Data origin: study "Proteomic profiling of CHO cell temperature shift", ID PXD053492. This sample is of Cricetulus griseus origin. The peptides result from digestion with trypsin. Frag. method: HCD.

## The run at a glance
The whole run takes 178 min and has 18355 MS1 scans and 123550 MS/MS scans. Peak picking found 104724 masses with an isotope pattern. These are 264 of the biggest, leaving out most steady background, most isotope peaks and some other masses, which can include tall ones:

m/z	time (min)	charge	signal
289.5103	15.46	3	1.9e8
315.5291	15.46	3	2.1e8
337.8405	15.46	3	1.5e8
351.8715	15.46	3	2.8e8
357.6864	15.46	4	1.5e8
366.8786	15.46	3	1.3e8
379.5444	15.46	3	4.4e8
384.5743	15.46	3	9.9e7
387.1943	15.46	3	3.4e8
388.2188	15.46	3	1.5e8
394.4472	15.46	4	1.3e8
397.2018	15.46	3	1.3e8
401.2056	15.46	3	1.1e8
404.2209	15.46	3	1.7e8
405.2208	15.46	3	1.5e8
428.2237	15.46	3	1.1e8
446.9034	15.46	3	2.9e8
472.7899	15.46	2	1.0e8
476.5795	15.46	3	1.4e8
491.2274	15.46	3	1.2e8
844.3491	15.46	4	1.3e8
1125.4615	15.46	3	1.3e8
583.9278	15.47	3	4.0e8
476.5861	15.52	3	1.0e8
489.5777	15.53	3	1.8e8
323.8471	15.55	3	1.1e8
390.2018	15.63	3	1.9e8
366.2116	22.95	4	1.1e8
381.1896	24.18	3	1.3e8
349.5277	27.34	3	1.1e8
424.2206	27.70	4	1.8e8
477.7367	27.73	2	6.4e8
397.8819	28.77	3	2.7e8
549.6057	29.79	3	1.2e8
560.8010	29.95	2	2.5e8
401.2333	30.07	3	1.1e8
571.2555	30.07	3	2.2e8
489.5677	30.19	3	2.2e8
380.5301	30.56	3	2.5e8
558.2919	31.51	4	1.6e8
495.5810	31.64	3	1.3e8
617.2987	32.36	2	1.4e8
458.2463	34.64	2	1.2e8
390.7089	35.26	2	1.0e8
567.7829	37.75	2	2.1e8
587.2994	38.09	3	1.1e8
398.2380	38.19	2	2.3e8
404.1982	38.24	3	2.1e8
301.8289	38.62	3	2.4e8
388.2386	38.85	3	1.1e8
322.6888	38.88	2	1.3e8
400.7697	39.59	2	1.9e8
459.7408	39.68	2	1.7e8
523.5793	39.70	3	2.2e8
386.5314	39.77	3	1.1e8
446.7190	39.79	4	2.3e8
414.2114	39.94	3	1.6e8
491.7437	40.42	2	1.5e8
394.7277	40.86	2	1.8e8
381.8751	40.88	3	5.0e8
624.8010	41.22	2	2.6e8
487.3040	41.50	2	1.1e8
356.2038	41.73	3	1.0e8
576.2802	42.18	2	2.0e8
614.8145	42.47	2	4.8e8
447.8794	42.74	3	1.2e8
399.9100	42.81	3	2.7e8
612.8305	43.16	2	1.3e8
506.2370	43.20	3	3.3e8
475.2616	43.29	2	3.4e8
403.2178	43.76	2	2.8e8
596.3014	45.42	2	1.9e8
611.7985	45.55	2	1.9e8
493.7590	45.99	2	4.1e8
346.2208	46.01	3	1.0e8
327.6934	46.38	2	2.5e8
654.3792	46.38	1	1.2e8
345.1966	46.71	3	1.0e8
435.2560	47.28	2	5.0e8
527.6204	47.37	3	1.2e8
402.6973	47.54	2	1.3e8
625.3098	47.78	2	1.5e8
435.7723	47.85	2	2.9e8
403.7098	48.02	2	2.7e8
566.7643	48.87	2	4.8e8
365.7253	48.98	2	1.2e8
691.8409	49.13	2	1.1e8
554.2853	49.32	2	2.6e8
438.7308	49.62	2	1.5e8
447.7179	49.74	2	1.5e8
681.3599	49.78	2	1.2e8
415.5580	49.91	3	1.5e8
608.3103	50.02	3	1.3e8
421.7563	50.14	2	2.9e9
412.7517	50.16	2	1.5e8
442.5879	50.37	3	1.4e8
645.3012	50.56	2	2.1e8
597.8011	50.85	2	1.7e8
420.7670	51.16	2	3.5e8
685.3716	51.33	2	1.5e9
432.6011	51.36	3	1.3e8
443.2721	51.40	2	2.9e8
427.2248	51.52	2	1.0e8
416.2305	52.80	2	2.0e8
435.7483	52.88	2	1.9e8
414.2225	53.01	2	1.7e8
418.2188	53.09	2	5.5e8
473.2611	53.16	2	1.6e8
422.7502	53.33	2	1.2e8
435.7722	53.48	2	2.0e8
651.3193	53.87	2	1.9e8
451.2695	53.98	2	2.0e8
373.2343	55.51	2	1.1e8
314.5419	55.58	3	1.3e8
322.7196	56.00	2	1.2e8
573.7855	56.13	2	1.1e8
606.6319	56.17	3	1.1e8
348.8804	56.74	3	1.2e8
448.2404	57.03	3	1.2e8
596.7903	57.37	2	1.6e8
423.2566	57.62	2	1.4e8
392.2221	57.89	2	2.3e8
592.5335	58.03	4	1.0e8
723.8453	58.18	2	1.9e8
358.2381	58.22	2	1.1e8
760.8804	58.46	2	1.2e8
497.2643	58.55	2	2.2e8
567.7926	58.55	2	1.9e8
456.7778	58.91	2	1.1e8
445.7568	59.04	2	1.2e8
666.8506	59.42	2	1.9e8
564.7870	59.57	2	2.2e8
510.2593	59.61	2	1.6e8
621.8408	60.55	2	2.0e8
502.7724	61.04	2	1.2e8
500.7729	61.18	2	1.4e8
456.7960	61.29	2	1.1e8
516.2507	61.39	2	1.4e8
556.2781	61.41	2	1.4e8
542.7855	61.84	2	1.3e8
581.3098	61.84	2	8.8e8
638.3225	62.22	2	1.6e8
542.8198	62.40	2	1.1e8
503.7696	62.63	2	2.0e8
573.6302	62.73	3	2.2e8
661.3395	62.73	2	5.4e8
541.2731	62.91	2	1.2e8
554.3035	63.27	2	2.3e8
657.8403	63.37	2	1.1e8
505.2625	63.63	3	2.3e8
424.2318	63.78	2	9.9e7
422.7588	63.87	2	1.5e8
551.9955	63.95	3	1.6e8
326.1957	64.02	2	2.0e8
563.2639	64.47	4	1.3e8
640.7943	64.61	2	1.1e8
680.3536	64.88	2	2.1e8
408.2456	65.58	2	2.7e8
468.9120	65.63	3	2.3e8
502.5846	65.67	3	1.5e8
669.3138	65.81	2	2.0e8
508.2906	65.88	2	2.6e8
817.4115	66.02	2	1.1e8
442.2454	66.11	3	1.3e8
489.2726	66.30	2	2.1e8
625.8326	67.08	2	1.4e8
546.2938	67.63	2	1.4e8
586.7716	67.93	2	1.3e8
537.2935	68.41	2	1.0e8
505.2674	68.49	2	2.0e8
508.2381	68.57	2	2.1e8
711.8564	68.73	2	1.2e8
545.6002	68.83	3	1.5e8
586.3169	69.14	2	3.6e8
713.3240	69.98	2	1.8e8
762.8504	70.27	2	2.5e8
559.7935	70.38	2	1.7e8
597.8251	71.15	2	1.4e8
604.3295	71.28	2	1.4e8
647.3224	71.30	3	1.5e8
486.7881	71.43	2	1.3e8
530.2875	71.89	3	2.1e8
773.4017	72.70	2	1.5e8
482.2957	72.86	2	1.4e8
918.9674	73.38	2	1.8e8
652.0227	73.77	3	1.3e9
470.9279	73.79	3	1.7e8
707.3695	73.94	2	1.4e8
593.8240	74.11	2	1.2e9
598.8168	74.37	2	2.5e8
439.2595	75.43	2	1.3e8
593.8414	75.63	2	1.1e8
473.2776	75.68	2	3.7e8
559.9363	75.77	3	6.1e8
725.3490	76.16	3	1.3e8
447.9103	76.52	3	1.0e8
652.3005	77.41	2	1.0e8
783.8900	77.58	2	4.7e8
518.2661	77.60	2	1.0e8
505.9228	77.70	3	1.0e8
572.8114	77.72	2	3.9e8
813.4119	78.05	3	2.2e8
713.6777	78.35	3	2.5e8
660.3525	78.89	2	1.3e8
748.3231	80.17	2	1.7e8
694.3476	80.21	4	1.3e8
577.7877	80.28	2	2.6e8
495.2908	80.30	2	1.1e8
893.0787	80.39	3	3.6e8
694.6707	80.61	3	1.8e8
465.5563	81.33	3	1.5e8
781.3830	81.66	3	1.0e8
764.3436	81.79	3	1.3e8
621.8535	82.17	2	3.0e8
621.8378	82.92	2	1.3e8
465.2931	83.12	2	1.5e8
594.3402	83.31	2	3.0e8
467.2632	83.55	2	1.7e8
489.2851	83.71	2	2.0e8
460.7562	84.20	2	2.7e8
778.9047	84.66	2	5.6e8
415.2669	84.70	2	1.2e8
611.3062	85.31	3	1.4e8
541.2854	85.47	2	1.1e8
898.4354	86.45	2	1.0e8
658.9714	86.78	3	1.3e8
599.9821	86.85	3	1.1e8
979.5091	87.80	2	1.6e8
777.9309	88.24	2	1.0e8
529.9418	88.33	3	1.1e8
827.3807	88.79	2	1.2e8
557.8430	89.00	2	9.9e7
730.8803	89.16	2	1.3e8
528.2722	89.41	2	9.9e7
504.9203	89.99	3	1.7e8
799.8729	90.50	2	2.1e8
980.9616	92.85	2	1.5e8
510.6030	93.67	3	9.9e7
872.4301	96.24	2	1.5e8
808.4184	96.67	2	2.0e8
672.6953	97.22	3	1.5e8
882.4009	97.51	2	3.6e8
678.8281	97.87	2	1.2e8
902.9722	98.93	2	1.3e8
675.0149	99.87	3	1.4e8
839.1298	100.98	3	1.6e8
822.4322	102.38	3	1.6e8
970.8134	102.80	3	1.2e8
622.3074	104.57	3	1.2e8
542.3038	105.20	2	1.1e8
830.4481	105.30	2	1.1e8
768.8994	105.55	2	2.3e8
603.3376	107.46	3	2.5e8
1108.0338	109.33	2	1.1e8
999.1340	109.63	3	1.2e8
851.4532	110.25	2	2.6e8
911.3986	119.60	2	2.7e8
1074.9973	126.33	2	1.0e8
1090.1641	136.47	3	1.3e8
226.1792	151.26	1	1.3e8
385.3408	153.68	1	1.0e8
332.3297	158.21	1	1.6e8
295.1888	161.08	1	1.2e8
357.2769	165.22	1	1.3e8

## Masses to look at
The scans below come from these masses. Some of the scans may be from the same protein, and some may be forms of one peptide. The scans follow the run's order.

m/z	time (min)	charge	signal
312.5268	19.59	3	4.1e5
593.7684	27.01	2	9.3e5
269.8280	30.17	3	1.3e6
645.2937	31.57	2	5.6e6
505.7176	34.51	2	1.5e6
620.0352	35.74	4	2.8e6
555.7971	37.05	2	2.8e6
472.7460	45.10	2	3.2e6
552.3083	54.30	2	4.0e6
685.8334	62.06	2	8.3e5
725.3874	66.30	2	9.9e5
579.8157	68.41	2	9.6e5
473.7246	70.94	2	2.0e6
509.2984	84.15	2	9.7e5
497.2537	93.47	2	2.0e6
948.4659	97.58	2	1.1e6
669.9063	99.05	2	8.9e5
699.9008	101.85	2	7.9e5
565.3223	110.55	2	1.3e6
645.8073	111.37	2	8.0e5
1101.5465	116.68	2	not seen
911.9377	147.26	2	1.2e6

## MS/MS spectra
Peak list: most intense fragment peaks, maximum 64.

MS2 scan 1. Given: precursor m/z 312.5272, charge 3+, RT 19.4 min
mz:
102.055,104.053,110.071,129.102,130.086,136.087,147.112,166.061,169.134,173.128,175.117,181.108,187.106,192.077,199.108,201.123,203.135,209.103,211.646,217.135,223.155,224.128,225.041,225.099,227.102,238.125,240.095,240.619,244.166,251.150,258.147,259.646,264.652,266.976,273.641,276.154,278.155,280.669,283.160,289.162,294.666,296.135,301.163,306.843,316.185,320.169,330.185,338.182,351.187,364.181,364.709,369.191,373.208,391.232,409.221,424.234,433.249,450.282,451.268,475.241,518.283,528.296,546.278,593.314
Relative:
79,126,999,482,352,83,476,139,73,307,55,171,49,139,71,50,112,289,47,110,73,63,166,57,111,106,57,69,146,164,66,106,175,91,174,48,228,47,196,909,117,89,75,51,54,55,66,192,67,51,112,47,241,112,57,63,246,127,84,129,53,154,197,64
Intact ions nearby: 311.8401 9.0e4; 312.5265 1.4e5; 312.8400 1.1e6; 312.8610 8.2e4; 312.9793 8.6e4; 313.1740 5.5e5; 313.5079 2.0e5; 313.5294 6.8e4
Best hit: KALHIPEK - fairly high
Source protein: Carboxypeptidase (Ctsa, A0A8C2MCT4)
Explained peaks: immonium E at 102.055; immonium H at 110.071; y1-H2O at 129.102; y1-NH3 at 130.086; y1 at 147.112; y3(2+) at 187.106; y2-H2O at 258.147; y2 at 276.154; y3 at 373.208; b4-NH3 at 433.249; b4 at 450.282
Apparently also in the isolation window: AHSIHIMK (3+, m/z 312.84): b2 at 209.103; b3 at 296.135; b4 at 409.221; y4 at 528.296; b5 at 546.278

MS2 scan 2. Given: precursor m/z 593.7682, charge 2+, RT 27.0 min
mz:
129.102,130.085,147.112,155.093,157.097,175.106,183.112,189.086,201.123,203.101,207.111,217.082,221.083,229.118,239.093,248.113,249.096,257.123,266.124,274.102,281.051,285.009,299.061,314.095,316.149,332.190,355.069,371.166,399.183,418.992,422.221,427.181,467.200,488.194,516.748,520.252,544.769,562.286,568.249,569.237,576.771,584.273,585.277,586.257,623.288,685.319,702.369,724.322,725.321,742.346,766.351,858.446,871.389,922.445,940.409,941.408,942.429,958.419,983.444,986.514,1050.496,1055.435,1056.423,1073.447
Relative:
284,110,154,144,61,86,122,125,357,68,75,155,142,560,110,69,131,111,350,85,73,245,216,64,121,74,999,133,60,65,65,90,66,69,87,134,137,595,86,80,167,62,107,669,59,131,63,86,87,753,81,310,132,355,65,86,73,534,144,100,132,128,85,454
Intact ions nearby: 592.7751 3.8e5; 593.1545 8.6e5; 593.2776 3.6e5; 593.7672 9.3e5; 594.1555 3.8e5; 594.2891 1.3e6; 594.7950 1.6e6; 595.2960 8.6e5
Best hit: IDSEGVSQNHT - high
Source protein: Peroxisomal multifunctional enzyme type 2 (H671_2g5588, A0A061IM51)
Explained peaks: GV-CO internal at 129.102; GV internal at 157.097; SE-CO internal at 189.086; a2 at 201.123; SE internal at 217.082; b2 at 229.118; y2 at 257.123; SEG internal at 274.102; b3 at 316.149; y3 at 371.166; b4-H2O at 427.181; SQNH internal at 467.200; y5-H2O at 568.249; y5 at 586.257; y6 at 685.319; y7-NH3 at 725.321; y7 at 742.346; y8 at 871.389; y9-H2O at 940.409; y9 at 958.419; y10-H2O at 1055.435; y10-NH3 at 1056.423; y10 at 1073.447

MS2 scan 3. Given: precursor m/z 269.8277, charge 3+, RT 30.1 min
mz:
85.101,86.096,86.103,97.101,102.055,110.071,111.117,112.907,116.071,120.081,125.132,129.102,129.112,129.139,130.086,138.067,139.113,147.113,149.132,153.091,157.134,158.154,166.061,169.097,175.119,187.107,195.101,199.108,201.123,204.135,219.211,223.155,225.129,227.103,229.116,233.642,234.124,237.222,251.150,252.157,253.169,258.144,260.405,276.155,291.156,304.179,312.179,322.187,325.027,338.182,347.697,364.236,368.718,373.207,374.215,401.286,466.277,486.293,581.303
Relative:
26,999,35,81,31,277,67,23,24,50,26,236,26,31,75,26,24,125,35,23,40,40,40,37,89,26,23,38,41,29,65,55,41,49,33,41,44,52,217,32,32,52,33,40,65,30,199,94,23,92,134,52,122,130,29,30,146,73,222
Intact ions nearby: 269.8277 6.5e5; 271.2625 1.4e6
Compared with scan 1, the neutral mass is about 128.10 Da lighter. The peaks in common include scan 1's y1, y2, y3 and y3(2+). Shifted by that mass: scan 1's b4 to 322.187 (b3 here).
Best hit: ALHIPEK - high
Source protein: Carboxypeptidase (Ctsa, A0A8C2MCT4)
Explained peaks: immonium L/I at 86.096; immonium E at 102.055; immonium H at 110.071; y1-H2O at 129.102; y1-NH3 at 130.086; y1 at 147.113; a2 at 157.134; y3(2+) at 187.107; PE-CO internal at 199.108; LH-CO internal at 223.155; PE internal at 227.103; LH internal at 251.150; y2-H2O at 258.144; y2 at 276.155; b3-H2O at 304.179; y5(2+) at 312.179; b3 at 322.187; LHI internal at 364.236; y6(2+) at 368.718; y3 at 373.207; y4 at 486.293

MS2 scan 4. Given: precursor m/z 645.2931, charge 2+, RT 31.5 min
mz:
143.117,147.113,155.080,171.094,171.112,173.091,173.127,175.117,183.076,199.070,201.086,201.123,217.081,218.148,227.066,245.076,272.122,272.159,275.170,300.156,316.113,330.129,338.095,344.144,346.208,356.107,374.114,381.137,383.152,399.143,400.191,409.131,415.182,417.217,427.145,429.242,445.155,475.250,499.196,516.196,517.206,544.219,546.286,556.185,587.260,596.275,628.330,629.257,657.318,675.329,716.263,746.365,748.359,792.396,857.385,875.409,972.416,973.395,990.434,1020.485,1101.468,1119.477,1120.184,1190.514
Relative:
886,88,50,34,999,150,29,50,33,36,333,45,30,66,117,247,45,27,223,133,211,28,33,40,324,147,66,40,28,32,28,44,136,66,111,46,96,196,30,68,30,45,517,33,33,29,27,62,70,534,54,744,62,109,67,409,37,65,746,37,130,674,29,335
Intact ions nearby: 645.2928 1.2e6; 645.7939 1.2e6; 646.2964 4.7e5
Best hit: VAEDEAEAEAGAK - high
Source protein: Amino acid transporter heavy chain SLC3A2 (A0A8C2QQ95)
Explained peaks: a2 at 143.117; y1 at 147.113; b2 at 171.112; AE-CO internal at 173.091; AE-H2O internal at 183.076; AE internal at 201.086; y2-NH3 at 201.123; ED-CO internal at 217.081; y2 at 218.148; ED-H2O internal at 227.066; ED internal at 245.076; AEA internal at 272.122; a3 at 272.159; y3 at 275.170; b3 at 300.156; AED internal at 316.113; EAE internal at 330.129; y4 at 346.208; b4 at 415.182; AEDE internal at 445.155; y5 at 475.250; b5 at 544.219; y6 at 546.286; y7-H2O at 657.318; y7 at 675.329; y8 at 746.365; y9 at 875.409; y10-H2O at 972.416; y10 at 990.434; y11-H2O at 1101.468; y11 at 1119.477; y12 at 1190.514

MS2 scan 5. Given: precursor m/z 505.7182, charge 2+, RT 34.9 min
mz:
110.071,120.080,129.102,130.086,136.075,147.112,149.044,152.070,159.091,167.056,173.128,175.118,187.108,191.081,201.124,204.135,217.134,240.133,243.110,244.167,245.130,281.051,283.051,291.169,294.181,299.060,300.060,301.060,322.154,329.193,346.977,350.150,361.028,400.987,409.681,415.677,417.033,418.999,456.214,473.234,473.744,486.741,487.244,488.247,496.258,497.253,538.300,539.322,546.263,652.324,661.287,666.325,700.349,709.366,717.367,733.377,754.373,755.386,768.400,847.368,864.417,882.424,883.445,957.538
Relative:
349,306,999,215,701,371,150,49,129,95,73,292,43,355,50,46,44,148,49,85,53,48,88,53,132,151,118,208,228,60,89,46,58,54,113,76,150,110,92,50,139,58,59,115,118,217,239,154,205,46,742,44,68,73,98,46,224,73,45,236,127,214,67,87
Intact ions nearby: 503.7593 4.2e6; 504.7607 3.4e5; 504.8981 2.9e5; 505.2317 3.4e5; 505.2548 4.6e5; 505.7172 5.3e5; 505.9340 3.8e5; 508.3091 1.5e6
Best hit: YWDQNER - fairly high
Source protein: Amino acid transporter heavy chain SLC3A2 (A0A8C2QQ95)
Explained peaks: immonium Y at 136.075; immonium W at 159.091; y1 at 175.118; a2 at 322.154; b2 at 350.150; y6-NH3(2+) at 415.677; y4 at 546.263; y5 at 661.287; y6 at 847.368

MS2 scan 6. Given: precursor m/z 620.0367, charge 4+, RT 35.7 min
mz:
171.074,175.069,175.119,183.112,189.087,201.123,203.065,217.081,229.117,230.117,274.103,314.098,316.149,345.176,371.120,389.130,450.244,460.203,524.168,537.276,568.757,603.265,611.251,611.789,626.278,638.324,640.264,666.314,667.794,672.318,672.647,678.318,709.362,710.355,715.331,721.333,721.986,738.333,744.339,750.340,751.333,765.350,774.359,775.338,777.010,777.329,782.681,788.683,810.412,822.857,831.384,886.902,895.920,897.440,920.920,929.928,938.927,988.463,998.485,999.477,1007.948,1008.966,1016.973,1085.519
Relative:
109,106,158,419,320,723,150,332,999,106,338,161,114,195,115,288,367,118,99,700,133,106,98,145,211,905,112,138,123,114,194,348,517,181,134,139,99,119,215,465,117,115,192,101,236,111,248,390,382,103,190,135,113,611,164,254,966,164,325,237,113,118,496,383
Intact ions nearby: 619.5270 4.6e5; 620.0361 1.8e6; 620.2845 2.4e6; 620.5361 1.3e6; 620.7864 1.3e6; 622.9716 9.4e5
Best hit: IDSEGVSQNHTSHSTSTATSGFAR - high
Source protein: Peroxisomal multifunctional enzyme type 2 (H671_2g5588, A0A061IM51)
Explained peaks: TS-H2O internal at 171.074; DS-CO internal at 175.069; y1 at 175.119; TS internal at 189.087; a2 at 201.123; DS internal at 203.065; SE internal at 217.081; b2 at 229.117; SEG internal at 274.103; b3 at 316.149; DSEG internal at 389.130; y4 at 450.244; y5 at 537.276; y12(2+) at 611.789; y6 at 638.324; y20(3+) at 678.318; y7 at 709.362; y21(3+) at 721.333; y22(3+) at 750.340; y15-H2O(2+) at 765.350; y15(2+) at 774.359; y23(3+) at 788.683; y8 at 810.412; y16(2+) at 831.384; y17-NH3(2+) at 886.902; y9 at 897.440; y18-H2O(2+) at 929.928; y18(2+) at 938.927; y19(2+) at 988.463; y10 at 998.485; y20(2+) at 1016.973; y11 at 1085.519

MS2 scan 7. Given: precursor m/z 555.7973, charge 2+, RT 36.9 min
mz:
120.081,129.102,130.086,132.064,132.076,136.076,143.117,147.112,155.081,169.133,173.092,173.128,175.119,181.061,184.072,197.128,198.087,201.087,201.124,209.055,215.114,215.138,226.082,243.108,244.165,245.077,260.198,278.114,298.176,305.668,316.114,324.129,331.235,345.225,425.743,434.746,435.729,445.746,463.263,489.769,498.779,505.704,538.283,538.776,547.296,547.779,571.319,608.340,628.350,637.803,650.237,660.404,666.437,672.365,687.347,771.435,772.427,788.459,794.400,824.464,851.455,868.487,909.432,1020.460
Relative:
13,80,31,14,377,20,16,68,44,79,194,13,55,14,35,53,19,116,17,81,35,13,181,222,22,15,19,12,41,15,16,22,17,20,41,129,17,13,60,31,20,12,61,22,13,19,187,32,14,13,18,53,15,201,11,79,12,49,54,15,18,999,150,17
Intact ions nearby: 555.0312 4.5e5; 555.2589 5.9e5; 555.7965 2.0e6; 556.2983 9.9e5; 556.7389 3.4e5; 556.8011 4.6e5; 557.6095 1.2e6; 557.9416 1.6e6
Best hit: NQPVTPEAVR - high
Source protein: Peroxisomal multifunctional enzyme type 2 (H671_2g5588, A0A061IM51)
Explained peaks: PV-CO internal at 169.133; EA-CO internal at 173.092; VT-CO internal at 173.128; y1 at 175.119; PV internal at 197.128; EA internal at 201.087; VT internal at 201.124; a2 at 215.114; b2-NH3 at 226.082; b2 at 243.108; PVT internal at 298.176; y3 at 345.225; y8-H2O(2+) at 425.743; y8(2+) at 434.746; y9-H2O(2+) at 489.769; y9(2+) at 498.779; y5 at 571.319; y6 at 672.365; y7 at 771.435; y8-NH3 at 851.455; y8 at 868.487

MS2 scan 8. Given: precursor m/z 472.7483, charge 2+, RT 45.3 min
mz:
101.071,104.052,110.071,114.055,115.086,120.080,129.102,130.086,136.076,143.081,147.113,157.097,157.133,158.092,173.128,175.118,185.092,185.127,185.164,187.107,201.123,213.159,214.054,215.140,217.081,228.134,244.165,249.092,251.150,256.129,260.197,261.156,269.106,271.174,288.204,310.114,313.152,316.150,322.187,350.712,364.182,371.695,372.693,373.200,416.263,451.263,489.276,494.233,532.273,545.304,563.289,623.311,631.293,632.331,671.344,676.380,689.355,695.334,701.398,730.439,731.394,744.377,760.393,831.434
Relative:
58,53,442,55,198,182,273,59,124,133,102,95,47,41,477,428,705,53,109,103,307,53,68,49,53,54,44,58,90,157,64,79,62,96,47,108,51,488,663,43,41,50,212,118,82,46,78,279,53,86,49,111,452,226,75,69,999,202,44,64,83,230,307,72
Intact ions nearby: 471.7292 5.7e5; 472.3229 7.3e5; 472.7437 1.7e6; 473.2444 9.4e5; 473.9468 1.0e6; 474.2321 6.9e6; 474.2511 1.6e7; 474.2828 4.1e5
Best hit: SLLHGDFR - high
Source protein: Amino acid transporter heavy chain SLC3A2 (A0A8C2QQ95)
Explained peaks: immonium H at 110.071; immonium F at 120.080; y1-NH3 at 158.092; a2 at 173.128; y1 at 175.118; b2 at 201.123; LH internal at 251.150; HGD internal at 310.114; y5(2+) at 316.150; y2 at 322.187; y6-NH3(2+) at 364.182; y6(2+) at 372.693; b4 at 451.263; y4 at 494.233; b6 at 623.311; y5 at 631.293; y6 at 744.377

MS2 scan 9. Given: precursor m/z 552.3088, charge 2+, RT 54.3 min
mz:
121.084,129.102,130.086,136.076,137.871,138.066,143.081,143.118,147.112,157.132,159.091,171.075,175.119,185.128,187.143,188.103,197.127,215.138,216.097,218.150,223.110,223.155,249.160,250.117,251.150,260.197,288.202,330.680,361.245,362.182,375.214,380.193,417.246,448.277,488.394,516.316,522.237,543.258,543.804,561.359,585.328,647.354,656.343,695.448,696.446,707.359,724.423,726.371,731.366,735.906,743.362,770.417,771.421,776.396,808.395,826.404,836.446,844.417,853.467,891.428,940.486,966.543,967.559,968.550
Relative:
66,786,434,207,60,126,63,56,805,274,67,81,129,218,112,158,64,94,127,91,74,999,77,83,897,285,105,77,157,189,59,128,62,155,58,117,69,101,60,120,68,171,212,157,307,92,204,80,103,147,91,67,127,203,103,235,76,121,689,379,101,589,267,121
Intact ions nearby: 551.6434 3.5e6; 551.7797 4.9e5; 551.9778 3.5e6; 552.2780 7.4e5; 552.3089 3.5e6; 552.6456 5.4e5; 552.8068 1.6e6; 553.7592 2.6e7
Best hit: HLEYLSTLK - high
Source protein: Amino acid transporter heavy chain SLC3A2 (A0A8C2QQ95)
Explained peaks: y1-H2O at 129.102; y1-NH3 at 130.086; immonium Y at 136.076; y1 at 147.112; TL-CO internal at 187.143; TL-H2O internal at 197.127; TL internal at 215.138; a2 at 223.155; b2 at 251.150; y2 at 260.197; y3 at 361.245; b3-H2O at 362.182; b3 at 380.193; y4 at 448.277; b4 at 543.258; prec-NH3(2+) at 543.804; y5 at 561.359; b5 at 656.343; y6 at 724.423; b6 at 743.362; b7-H2O at 826.404; y7-NH3 at 836.446; b7 at 844.417; y7 at 853.467; y8 at 966.543

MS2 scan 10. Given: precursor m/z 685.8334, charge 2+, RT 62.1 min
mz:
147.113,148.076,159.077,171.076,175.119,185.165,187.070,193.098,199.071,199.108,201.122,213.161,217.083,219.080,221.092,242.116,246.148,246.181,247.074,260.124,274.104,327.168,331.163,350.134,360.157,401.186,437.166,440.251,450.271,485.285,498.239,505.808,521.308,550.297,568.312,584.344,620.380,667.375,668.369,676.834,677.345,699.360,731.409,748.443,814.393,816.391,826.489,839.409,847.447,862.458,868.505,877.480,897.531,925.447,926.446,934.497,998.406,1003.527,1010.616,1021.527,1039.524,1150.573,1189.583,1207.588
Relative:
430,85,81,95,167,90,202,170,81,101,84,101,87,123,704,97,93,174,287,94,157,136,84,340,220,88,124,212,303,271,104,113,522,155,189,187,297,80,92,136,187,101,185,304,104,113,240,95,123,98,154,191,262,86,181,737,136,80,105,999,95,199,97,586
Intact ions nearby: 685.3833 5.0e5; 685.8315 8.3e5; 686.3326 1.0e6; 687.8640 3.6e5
Best hit: YGESGEQVAGFVK - high
Source protein: Carboxypeptidase (Ctsa, A0A8C2MCT4)
Explained peaks: y1 at 147.113; GE-CO internal at 159.077; GE internal at 187.070; a2 at 193.098; ES-H2O internal at 199.071; ES internal at 217.083; b2 at 221.092; y2 at 246.181; GES internal at 274.104; b3 at 350.134; b4 at 437.166; y4 at 450.271; y5 at 521.308; y6 at 620.380; prec-H2O(2+) at 676.834; y7-NH3 at 731.409; y8 at 877.480; y9 at 934.497; y10-H2O at 1003.527; y10 at 1021.527; y11 at 1150.573; y12-H2O at 1189.583; y12 at 1207.588

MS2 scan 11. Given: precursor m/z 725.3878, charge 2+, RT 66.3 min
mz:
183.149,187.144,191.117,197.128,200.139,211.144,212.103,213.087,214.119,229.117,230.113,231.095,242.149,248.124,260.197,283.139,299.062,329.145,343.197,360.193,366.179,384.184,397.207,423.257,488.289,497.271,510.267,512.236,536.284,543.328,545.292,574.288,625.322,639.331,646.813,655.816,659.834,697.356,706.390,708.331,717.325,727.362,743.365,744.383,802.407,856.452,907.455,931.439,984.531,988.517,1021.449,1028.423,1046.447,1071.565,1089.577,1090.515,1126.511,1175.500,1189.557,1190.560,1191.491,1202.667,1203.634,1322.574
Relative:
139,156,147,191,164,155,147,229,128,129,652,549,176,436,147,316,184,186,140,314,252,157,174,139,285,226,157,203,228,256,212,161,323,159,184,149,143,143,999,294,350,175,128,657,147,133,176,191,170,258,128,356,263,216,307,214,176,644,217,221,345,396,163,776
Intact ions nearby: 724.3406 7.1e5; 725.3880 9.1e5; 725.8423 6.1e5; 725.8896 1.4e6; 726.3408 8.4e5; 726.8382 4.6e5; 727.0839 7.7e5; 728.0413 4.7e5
Best hit: FAKPVYPGQTLQT - medium
Source protein: Peroxisomal multifunctional enzyme type 2 (H671_2g5588, A0A061IM51), if the peptide is right
Explained peaks: a2 at 191.117; y2-H2O at 230.113; y2-NH3 at 231.095; y2 at 248.124; PGQ internal at 283.139; y3-H2O at 343.197; PVY internal at 360.193; PGQT internal at 384.184; KPVY internal at 488.289; PGQTL internal at 497.271; b10-H2O(2+) at 536.284; b5 at 543.328; b10(2+) at 545.292; b6 at 706.390; y7-NH3 at 727.362; y7 at 744.383; y8 at 907.455; b9 at 988.517; b10-H2O at 1071.565; b10 at 1089.577; b11 at 1202.667

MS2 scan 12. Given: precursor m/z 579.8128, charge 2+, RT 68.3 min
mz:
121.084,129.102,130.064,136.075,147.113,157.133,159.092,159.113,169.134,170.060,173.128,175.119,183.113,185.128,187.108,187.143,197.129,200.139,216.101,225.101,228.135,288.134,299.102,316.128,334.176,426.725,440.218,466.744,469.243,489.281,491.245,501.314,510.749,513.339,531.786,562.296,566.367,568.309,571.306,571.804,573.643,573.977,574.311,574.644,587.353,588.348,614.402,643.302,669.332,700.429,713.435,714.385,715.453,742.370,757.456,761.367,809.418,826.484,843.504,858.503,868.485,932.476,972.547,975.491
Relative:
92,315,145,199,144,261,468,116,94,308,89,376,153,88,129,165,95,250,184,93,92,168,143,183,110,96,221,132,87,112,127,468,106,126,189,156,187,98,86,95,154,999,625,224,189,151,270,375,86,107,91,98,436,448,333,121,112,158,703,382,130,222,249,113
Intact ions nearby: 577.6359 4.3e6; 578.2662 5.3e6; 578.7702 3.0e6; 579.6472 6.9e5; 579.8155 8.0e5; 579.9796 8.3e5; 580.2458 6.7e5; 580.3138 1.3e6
Best hit: WEQTLGAVVR - high
Source protein: Peroxisomal multifunctional enzyme type 2 (H671_2g5588, A0A061IM51)
Explained peaks: immonium W at 159.092; y1 at 175.119; GAV internal at 228.135; a2 at 288.134; b2 at 316.128; y5 at 501.314; prec-NH3(2+) at 571.306; prec-NH3(2+)+i at 571.804; y6 at 614.402; y7 at 715.453; y8-NH3 at 826.484; y8 at 843.504; y9 at 972.547
Apparently also in the isolation window: LRDEEVHTGLGELLR (3+, m/z 579.65): y5 at 587.353; b5 at 643.302; b6 at 742.370; y7 at 757.456; y8 at 858.503

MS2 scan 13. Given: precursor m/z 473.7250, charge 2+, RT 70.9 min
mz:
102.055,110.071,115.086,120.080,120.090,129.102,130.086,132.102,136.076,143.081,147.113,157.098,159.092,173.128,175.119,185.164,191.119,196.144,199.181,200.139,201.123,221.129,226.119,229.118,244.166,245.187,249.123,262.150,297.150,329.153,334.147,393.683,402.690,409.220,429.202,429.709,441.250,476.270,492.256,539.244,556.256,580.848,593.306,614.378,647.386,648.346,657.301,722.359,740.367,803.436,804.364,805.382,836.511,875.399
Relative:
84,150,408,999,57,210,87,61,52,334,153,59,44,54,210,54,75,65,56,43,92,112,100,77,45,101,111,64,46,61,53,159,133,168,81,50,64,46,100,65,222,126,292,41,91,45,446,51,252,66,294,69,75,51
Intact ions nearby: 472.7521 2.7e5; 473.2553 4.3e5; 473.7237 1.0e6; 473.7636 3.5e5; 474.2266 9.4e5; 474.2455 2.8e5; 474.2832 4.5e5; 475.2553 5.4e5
Best hit: AAFTM[Oxidation]FSR - high
Source protein: Carboxypeptidase (Ctsa, A0A8C2MCT4)
Explained peaks: a2 at 115.086; immonium F at 120.080; b2 at 143.081; y1 at 175.119; FT-CO internal at 221.129; FT internal at 249.123; y2 at 262.150; y5(2+) at 329.153; y6-H2O(2+) at 393.683; y6(2+) at 402.690; y3 at 409.220; y7-H2O(2+) at 429.202; y4-CH4SO at 492.256; y4 at 556.256; y5-CH4SO at 593.306; y5 at 657.301; y6-CH4SO at 740.367; y6 at 804.364; y7 at 875.399

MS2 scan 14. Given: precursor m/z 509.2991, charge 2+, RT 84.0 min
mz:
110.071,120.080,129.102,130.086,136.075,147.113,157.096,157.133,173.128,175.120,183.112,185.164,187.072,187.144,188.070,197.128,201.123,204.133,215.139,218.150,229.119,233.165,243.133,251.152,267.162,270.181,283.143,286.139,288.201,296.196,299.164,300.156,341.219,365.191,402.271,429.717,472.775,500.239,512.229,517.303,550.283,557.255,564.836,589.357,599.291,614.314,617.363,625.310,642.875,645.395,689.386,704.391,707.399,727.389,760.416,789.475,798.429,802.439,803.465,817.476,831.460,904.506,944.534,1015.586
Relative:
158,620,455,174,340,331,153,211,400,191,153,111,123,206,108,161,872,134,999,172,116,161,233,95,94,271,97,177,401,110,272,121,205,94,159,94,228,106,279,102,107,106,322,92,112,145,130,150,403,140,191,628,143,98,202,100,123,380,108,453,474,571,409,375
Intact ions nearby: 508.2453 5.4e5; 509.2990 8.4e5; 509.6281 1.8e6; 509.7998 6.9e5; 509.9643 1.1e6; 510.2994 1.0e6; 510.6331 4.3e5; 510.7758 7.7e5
Best hit: ISLSTLDLR - high
Source protein: Ubiquinone biosynthesis protein COQ4 homolog, mitochondrial (Coq4, A0A9J7G7A2)
Explained peaks: a2 at 173.128; y1 at 175.120; b2-H2O at 183.112; b2 at 201.123; y2 at 288.201; b3-H2O at 296.196; y5 at 617.363; y6 at 704.391; y7 at 817.476; y8 at 904.506

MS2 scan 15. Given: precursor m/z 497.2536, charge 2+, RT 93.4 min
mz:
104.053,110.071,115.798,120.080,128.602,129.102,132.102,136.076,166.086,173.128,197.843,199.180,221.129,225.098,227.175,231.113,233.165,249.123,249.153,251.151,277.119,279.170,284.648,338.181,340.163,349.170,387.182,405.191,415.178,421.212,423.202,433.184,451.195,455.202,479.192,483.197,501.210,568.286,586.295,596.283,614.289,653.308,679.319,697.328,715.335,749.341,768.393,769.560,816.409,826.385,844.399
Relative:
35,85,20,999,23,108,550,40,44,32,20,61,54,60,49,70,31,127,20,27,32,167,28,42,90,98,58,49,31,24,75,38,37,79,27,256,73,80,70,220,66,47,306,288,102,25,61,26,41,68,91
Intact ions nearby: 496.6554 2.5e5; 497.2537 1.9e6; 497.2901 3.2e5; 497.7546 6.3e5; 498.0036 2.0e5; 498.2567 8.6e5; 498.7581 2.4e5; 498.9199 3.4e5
Best hit: EFSHITFL - high
Source protein: Carboxypeptidase (Ctsa, A0A8C2MCT4)
Explained peaks: immonium H at 110.071; immonium F at 120.080; y1 at 132.102; SH internal at 225.098; a2 at 249.123; HI internal at 251.151; b2 at 277.119; y2 at 279.170; SHI internal at 338.181; b6-H2O(2+) at 349.170; b4-H2O at 483.197; b4 at 501.210; a5 at 586.295; b5-H2O at 596.283; b5 at 614.289; b6-H2O at 697.328; b6 at 715.335; b7-H2O at 844.399

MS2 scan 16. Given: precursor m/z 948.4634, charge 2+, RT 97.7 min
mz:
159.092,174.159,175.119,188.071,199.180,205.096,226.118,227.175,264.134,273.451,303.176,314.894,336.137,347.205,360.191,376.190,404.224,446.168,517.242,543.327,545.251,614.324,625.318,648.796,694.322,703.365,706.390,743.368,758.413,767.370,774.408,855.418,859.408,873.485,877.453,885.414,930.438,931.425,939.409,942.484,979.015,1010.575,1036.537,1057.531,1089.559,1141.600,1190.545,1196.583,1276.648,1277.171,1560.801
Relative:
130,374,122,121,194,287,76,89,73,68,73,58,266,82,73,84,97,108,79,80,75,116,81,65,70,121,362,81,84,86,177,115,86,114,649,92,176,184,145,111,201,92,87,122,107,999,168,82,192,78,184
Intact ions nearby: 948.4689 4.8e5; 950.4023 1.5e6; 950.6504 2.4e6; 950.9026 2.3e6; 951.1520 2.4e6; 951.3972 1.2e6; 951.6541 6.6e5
Best hit: FAKPVYPGQTLQTEMW - fairly high
Source protein: Peroxisomal multifunctional enzyme type 2 (H671_2g5588, A0A061IM51)
Explained peaks: immonium W at 159.092; y1 at 205.096; y2 at 336.137; b3 at 347.205; PVY internal at 360.191; b5 at 543.327; b6 at 706.390; y10 at 1190.545; b14 at 1560.801

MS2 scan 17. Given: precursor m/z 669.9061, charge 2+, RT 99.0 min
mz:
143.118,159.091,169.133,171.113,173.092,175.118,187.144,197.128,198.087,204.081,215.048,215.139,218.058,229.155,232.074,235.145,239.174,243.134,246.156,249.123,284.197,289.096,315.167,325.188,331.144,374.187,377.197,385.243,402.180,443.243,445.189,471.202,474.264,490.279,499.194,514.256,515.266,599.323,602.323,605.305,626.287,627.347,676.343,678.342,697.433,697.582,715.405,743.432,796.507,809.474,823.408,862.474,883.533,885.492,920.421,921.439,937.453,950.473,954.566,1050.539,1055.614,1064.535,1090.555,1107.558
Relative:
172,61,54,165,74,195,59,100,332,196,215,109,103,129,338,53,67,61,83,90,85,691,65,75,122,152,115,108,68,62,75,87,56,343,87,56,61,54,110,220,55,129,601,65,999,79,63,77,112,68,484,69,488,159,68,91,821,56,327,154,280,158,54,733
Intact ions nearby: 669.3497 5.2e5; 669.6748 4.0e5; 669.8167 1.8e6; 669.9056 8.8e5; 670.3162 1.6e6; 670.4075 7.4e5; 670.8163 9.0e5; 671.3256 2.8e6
Best hit: GLLTASVPAQLLR - high
Source protein: Amino acid transporter heavy chain SLC3A2 (A0A8C2QQ95)
Explained peaks: a2 at 143.118; b2 at 171.113; y1 at 175.118; b3 at 284.197; b4 at 385.243; y6 at 697.433; y7 at 796.507; y8 at 883.533; y9 at 954.566; y10 at 1055.614

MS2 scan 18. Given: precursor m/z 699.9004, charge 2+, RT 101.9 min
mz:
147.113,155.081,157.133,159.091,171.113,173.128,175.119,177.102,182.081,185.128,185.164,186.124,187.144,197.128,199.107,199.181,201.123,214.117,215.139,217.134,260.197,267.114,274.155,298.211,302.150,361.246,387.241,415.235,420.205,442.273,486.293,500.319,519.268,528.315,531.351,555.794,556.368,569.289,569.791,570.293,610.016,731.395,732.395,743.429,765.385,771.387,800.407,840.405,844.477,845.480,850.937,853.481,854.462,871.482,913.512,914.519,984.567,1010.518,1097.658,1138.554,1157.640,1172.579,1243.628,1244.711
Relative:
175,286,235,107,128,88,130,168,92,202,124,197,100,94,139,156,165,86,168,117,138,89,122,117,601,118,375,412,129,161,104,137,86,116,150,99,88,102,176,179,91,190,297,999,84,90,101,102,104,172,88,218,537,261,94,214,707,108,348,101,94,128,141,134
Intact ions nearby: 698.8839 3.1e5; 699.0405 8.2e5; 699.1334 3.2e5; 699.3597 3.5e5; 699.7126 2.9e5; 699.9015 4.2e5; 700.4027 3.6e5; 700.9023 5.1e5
Best hit: GPFLIQPDGITLK - high
Source protein: Carboxypeptidase (Ctsa, A0A8C2MCT4)
Explained peaks: y1 at 147.113; b2 at 155.081; GI internal at 171.113; IT-CO internal at 187.144; IT-H2O internal at 197.128; IT internal at 215.139; y2 at 260.197; a3 at 274.155; b3 at 302.150; y3 at 361.246; a4 at 387.241; b4 at 415.235; a5 at 500.319; b5 at 528.315; y5 at 531.351; y7 at 743.429; y8-H2O at 853.481; y8-NH3 at 854.462; y8 at 871.482; y9 at 984.567; y10 at 1097.658; y11 at 1244.711

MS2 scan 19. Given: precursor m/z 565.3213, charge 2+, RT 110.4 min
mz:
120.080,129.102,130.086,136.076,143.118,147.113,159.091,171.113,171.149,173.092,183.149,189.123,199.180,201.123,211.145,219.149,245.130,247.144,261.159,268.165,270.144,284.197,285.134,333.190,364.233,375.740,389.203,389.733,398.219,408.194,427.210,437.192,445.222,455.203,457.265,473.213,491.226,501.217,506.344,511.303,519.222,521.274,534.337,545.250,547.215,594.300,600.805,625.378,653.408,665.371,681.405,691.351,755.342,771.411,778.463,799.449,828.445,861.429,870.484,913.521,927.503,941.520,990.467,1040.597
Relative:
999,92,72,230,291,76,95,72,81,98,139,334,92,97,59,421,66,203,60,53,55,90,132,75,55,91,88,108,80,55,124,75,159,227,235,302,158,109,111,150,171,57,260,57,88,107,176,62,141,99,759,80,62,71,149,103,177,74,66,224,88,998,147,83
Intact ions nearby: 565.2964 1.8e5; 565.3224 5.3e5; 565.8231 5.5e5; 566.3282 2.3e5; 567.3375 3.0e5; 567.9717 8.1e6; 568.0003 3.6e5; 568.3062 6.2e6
Best hit: GLLLHFPYVA - high
Source protein: Amino acid transporter heavy chain SLC3A2 (A0A8C2QQ95)
Explained peaks: immonium F at 120.080; immonium Y at 136.076; a2 at 143.118; b2 at 171.113; y2 at 189.123; FP internal at 245.130; b3 at 284.197; HF internal at 285.134; LLH internal at 364.233; b7(2+) at 389.733; LHF internal at 398.219; FPY internal at 408.194; a5 at 506.344; LLHF internal at 511.303; b5 at 534.337; HFPY internal at 545.250; a6 at 653.408; b6 at 681.405; b7 at 778.463; b8 at 941.520; b9 at 1040.597

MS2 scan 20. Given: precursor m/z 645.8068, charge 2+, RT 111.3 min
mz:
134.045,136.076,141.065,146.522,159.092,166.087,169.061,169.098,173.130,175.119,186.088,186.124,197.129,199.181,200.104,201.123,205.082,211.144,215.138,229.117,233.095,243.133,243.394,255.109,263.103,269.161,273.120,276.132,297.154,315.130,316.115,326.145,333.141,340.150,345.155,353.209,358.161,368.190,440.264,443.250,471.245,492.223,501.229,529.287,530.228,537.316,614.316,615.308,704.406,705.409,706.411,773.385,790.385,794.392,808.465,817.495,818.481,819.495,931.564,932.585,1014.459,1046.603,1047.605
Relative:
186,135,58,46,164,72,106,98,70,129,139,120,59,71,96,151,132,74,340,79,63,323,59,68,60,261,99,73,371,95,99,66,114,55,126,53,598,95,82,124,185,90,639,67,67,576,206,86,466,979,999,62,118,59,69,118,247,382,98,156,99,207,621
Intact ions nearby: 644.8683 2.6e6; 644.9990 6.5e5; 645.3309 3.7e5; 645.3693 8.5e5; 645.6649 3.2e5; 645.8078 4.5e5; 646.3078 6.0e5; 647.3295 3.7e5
Best hit: GQSAWFLPAQAD - high
Source protein: Amino acid transporter heavy chain SLC3A2 (A0A8C2QQ95)
Explained peaks: y1 at 134.045; immonium W at 159.092; b2-NH3 at 169.061; b2 at 186.088; y2 at 205.082; b3-H2O at 255.109; b3 at 273.120; y3-H2O at 315.130; y3-NH3 at 316.115; b4-H2O at 326.145; y3 at 333.141; y5 at 501.229; b5 at 530.228; y6 at 614.316; b7 at 790.385

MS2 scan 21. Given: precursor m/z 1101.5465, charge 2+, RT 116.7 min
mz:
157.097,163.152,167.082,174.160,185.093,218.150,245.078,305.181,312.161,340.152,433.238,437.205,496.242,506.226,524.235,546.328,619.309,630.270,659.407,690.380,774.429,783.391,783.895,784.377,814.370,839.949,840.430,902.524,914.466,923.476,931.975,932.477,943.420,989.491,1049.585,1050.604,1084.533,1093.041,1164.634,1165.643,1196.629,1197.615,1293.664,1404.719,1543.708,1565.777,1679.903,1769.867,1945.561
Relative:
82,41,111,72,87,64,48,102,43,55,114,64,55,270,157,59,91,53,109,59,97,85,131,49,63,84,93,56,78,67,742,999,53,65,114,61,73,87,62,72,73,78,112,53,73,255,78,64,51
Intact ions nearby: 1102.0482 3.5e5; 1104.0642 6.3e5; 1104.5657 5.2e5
Best hit: [Gln->pyro-Glu]-QIDPSLGSQEDFKDLLQSAK - high
Source protein: Amino acid transporter heavy chain SLC3A2 (A0A8C2QQ95)
Explained peaks: PS-CO internal at 157.097; PS-H2O internal at 167.082; PS internal at 185.093; y2 at 218.150; ED internal at 245.078; y3 at 305.181; a3 at 312.161; b3 at 340.152; y4 at 433.238; b4 at 437.205; a5 at 496.242; b5-H2O at 506.226; b5 at 524.235; y5 at 546.328; b6-H2O at 619.309; y6 at 659.407; y7 at 774.429; y14(2+) at 783.391; y14(2+)+i at 783.895; y15(2+) at 839.949; y8 at 902.524; y17-NH3(2+) at 923.476; y17(2+) at 931.975; y17(2+)+i at 932.477; y18(2+) at 989.491; y9 at 1049.585; prec-NH3(2+) at 1093.041; y10 at 1164.634; y10+i at 1165.643; y11 at 1293.664; y12-NH3 at 1404.719; b14 at 1543.708; y14 at 1565.777; b16 at 1769.867

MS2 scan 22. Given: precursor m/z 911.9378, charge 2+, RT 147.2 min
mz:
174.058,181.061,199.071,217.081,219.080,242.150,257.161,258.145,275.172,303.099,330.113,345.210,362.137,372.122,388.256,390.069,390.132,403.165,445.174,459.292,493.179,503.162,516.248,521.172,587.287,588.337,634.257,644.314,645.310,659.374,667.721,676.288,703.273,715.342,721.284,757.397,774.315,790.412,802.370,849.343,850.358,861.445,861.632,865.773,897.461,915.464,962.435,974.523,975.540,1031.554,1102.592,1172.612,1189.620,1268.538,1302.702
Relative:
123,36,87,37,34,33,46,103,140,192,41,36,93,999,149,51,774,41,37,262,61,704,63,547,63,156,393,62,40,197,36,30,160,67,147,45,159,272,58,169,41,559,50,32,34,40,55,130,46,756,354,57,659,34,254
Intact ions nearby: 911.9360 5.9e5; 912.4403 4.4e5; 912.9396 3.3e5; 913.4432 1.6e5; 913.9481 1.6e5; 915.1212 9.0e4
Best hit: [Acetyl]-MESMLSAGIAMAEALQK - high
Source protein: Glucose-6-phosphatase (G6pc3, G3HLJ2)
Explained peaks: b1 at 174.058; ES-H2O internal at 199.071; ES internal at 217.081; SM internal at 219.080; LQ internal at 242.150; y2-H2O at 257.161; y2-NH3 at 258.145; y2 at 275.172; b2 at 303.099; a3 at 362.137; b3-H2O at 372.122; y3 at 388.256; b3 at 390.132; AMAE internal at 403.165; y4 at 459.292; a4 at 493.179; b4-H2O at 503.162; b4 at 521.172; y5 at 588.337; b5 at 634.257; y6 at 659.374; b6-H2O at 703.273; b6 at 721.284; b7-H2O at 774.315; y7 at 790.412; b8 at 849.343; y8 at 861.445; b9 at 962.435; y9 at 974.523; y10 at 1031.554; y11 at 1102.592; y12-NH3 at 1172.612; y12 at 1189.620; y13 at 1302.702

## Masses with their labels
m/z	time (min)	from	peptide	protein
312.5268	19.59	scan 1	KALHIPEK	Ctsa
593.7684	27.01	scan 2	IDSEGVSQNHT	Peroxisomal multifunctional enzyme type 2 (A0A061IM51)
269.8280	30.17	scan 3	ALHIPEK	Ctsa
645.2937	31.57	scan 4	VAEDEAEAEAGAK	Amino acid transporter heavy chain SLC3A2 (A0A8C2QQ95)
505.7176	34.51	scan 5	YWDQNER	Amino acid transporter heavy chain SLC3A2 (A0A8C2QQ95)
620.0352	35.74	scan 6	IDSEGVSQNHTSHSTSTATSGFAR	Peroxisomal multifunctional enzyme type 2 (A0A061IM51)
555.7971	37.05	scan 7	NQPVTPEAVR	Peroxisomal multifunctional enzyme type 2 (A0A061IM51)
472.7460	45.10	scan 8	SLLHGDFR	Amino acid transporter heavy chain SLC3A2 (A0A8C2QQ95)
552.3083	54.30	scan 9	HLEYLSTLK	Amino acid transporter heavy chain SLC3A2 (A0A8C2QQ95)
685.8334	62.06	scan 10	YGESGEQVAGFVK	Ctsa
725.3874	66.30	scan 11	FAKPVYPGQTLQT (uncertain)	Peroxisomal multifunctional enzyme type 2 (A0A061IM51), if the peptide is right
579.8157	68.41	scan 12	WEQTLGAVVR	Peroxisomal multifunctional enzyme type 2 (A0A061IM51)
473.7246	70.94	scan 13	AAFTM[Oxidation]FSR	Ctsa
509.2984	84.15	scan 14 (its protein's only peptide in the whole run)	ISLSTLDLR	Coq4 (rests on one peptide)
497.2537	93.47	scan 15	EFSHITFL	Ctsa
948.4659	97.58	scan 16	FAKPVYPGQTLQTEMW	Peroxisomal multifunctional enzyme type 2 (A0A061IM51)
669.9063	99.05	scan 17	GLLTASVPAQLLR	Amino acid transporter heavy chain SLC3A2 (A0A8C2QQ95)
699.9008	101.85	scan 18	GPFLIQPDGITLK	Ctsa
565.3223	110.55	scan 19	GLLLHFPYVA	Amino acid transporter heavy chain SLC3A2 (A0A8C2QQ95)
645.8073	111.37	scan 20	GQSAWFLPAQAD	Amino acid transporter heavy chain SLC3A2 (A0A8C2QQ95)
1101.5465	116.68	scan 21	[Gln->pyro-Glu]-QIDPSLGSQEDFKDLLQSAK	Amino acid transporter heavy chain SLC3A2 (A0A8C2QQ95)
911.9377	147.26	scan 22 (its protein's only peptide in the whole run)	[Acetyl]-MESMLSAGIAMAEALQK	G6pc3 (rests on one peptide)

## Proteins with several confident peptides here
- Scans 1, 3, 10, 13, 15 and 18: 6 peptides of Carboxypeptidase (Ctsa, A0A8C2MCT4). These scans cover residues 112-124, 361-368, 443-463 and 479-486 of its 493 residues.
- Scans 2, 6, 7, 12 and 16: 5 peptides of Peroxisomal multifunctional enzyme type 2 (H671_2g5588, A0A061IM51). These scans cover residues 249-258, 261-270, 302-325 and 602-617 of its 775 residues. Scan 11 may belong here too.
- Scans 4, 5, 8, 9, 17, 19, 20 and 21: 8 peptides of Amino acid transporter heavy chain SLC3A2 (A0A8C2QQ95). These scans cover residues 82-94, 181-189, 213-232, 248-259, 374-386, 474-481, 495-501 and 563-572 of its 572 residues.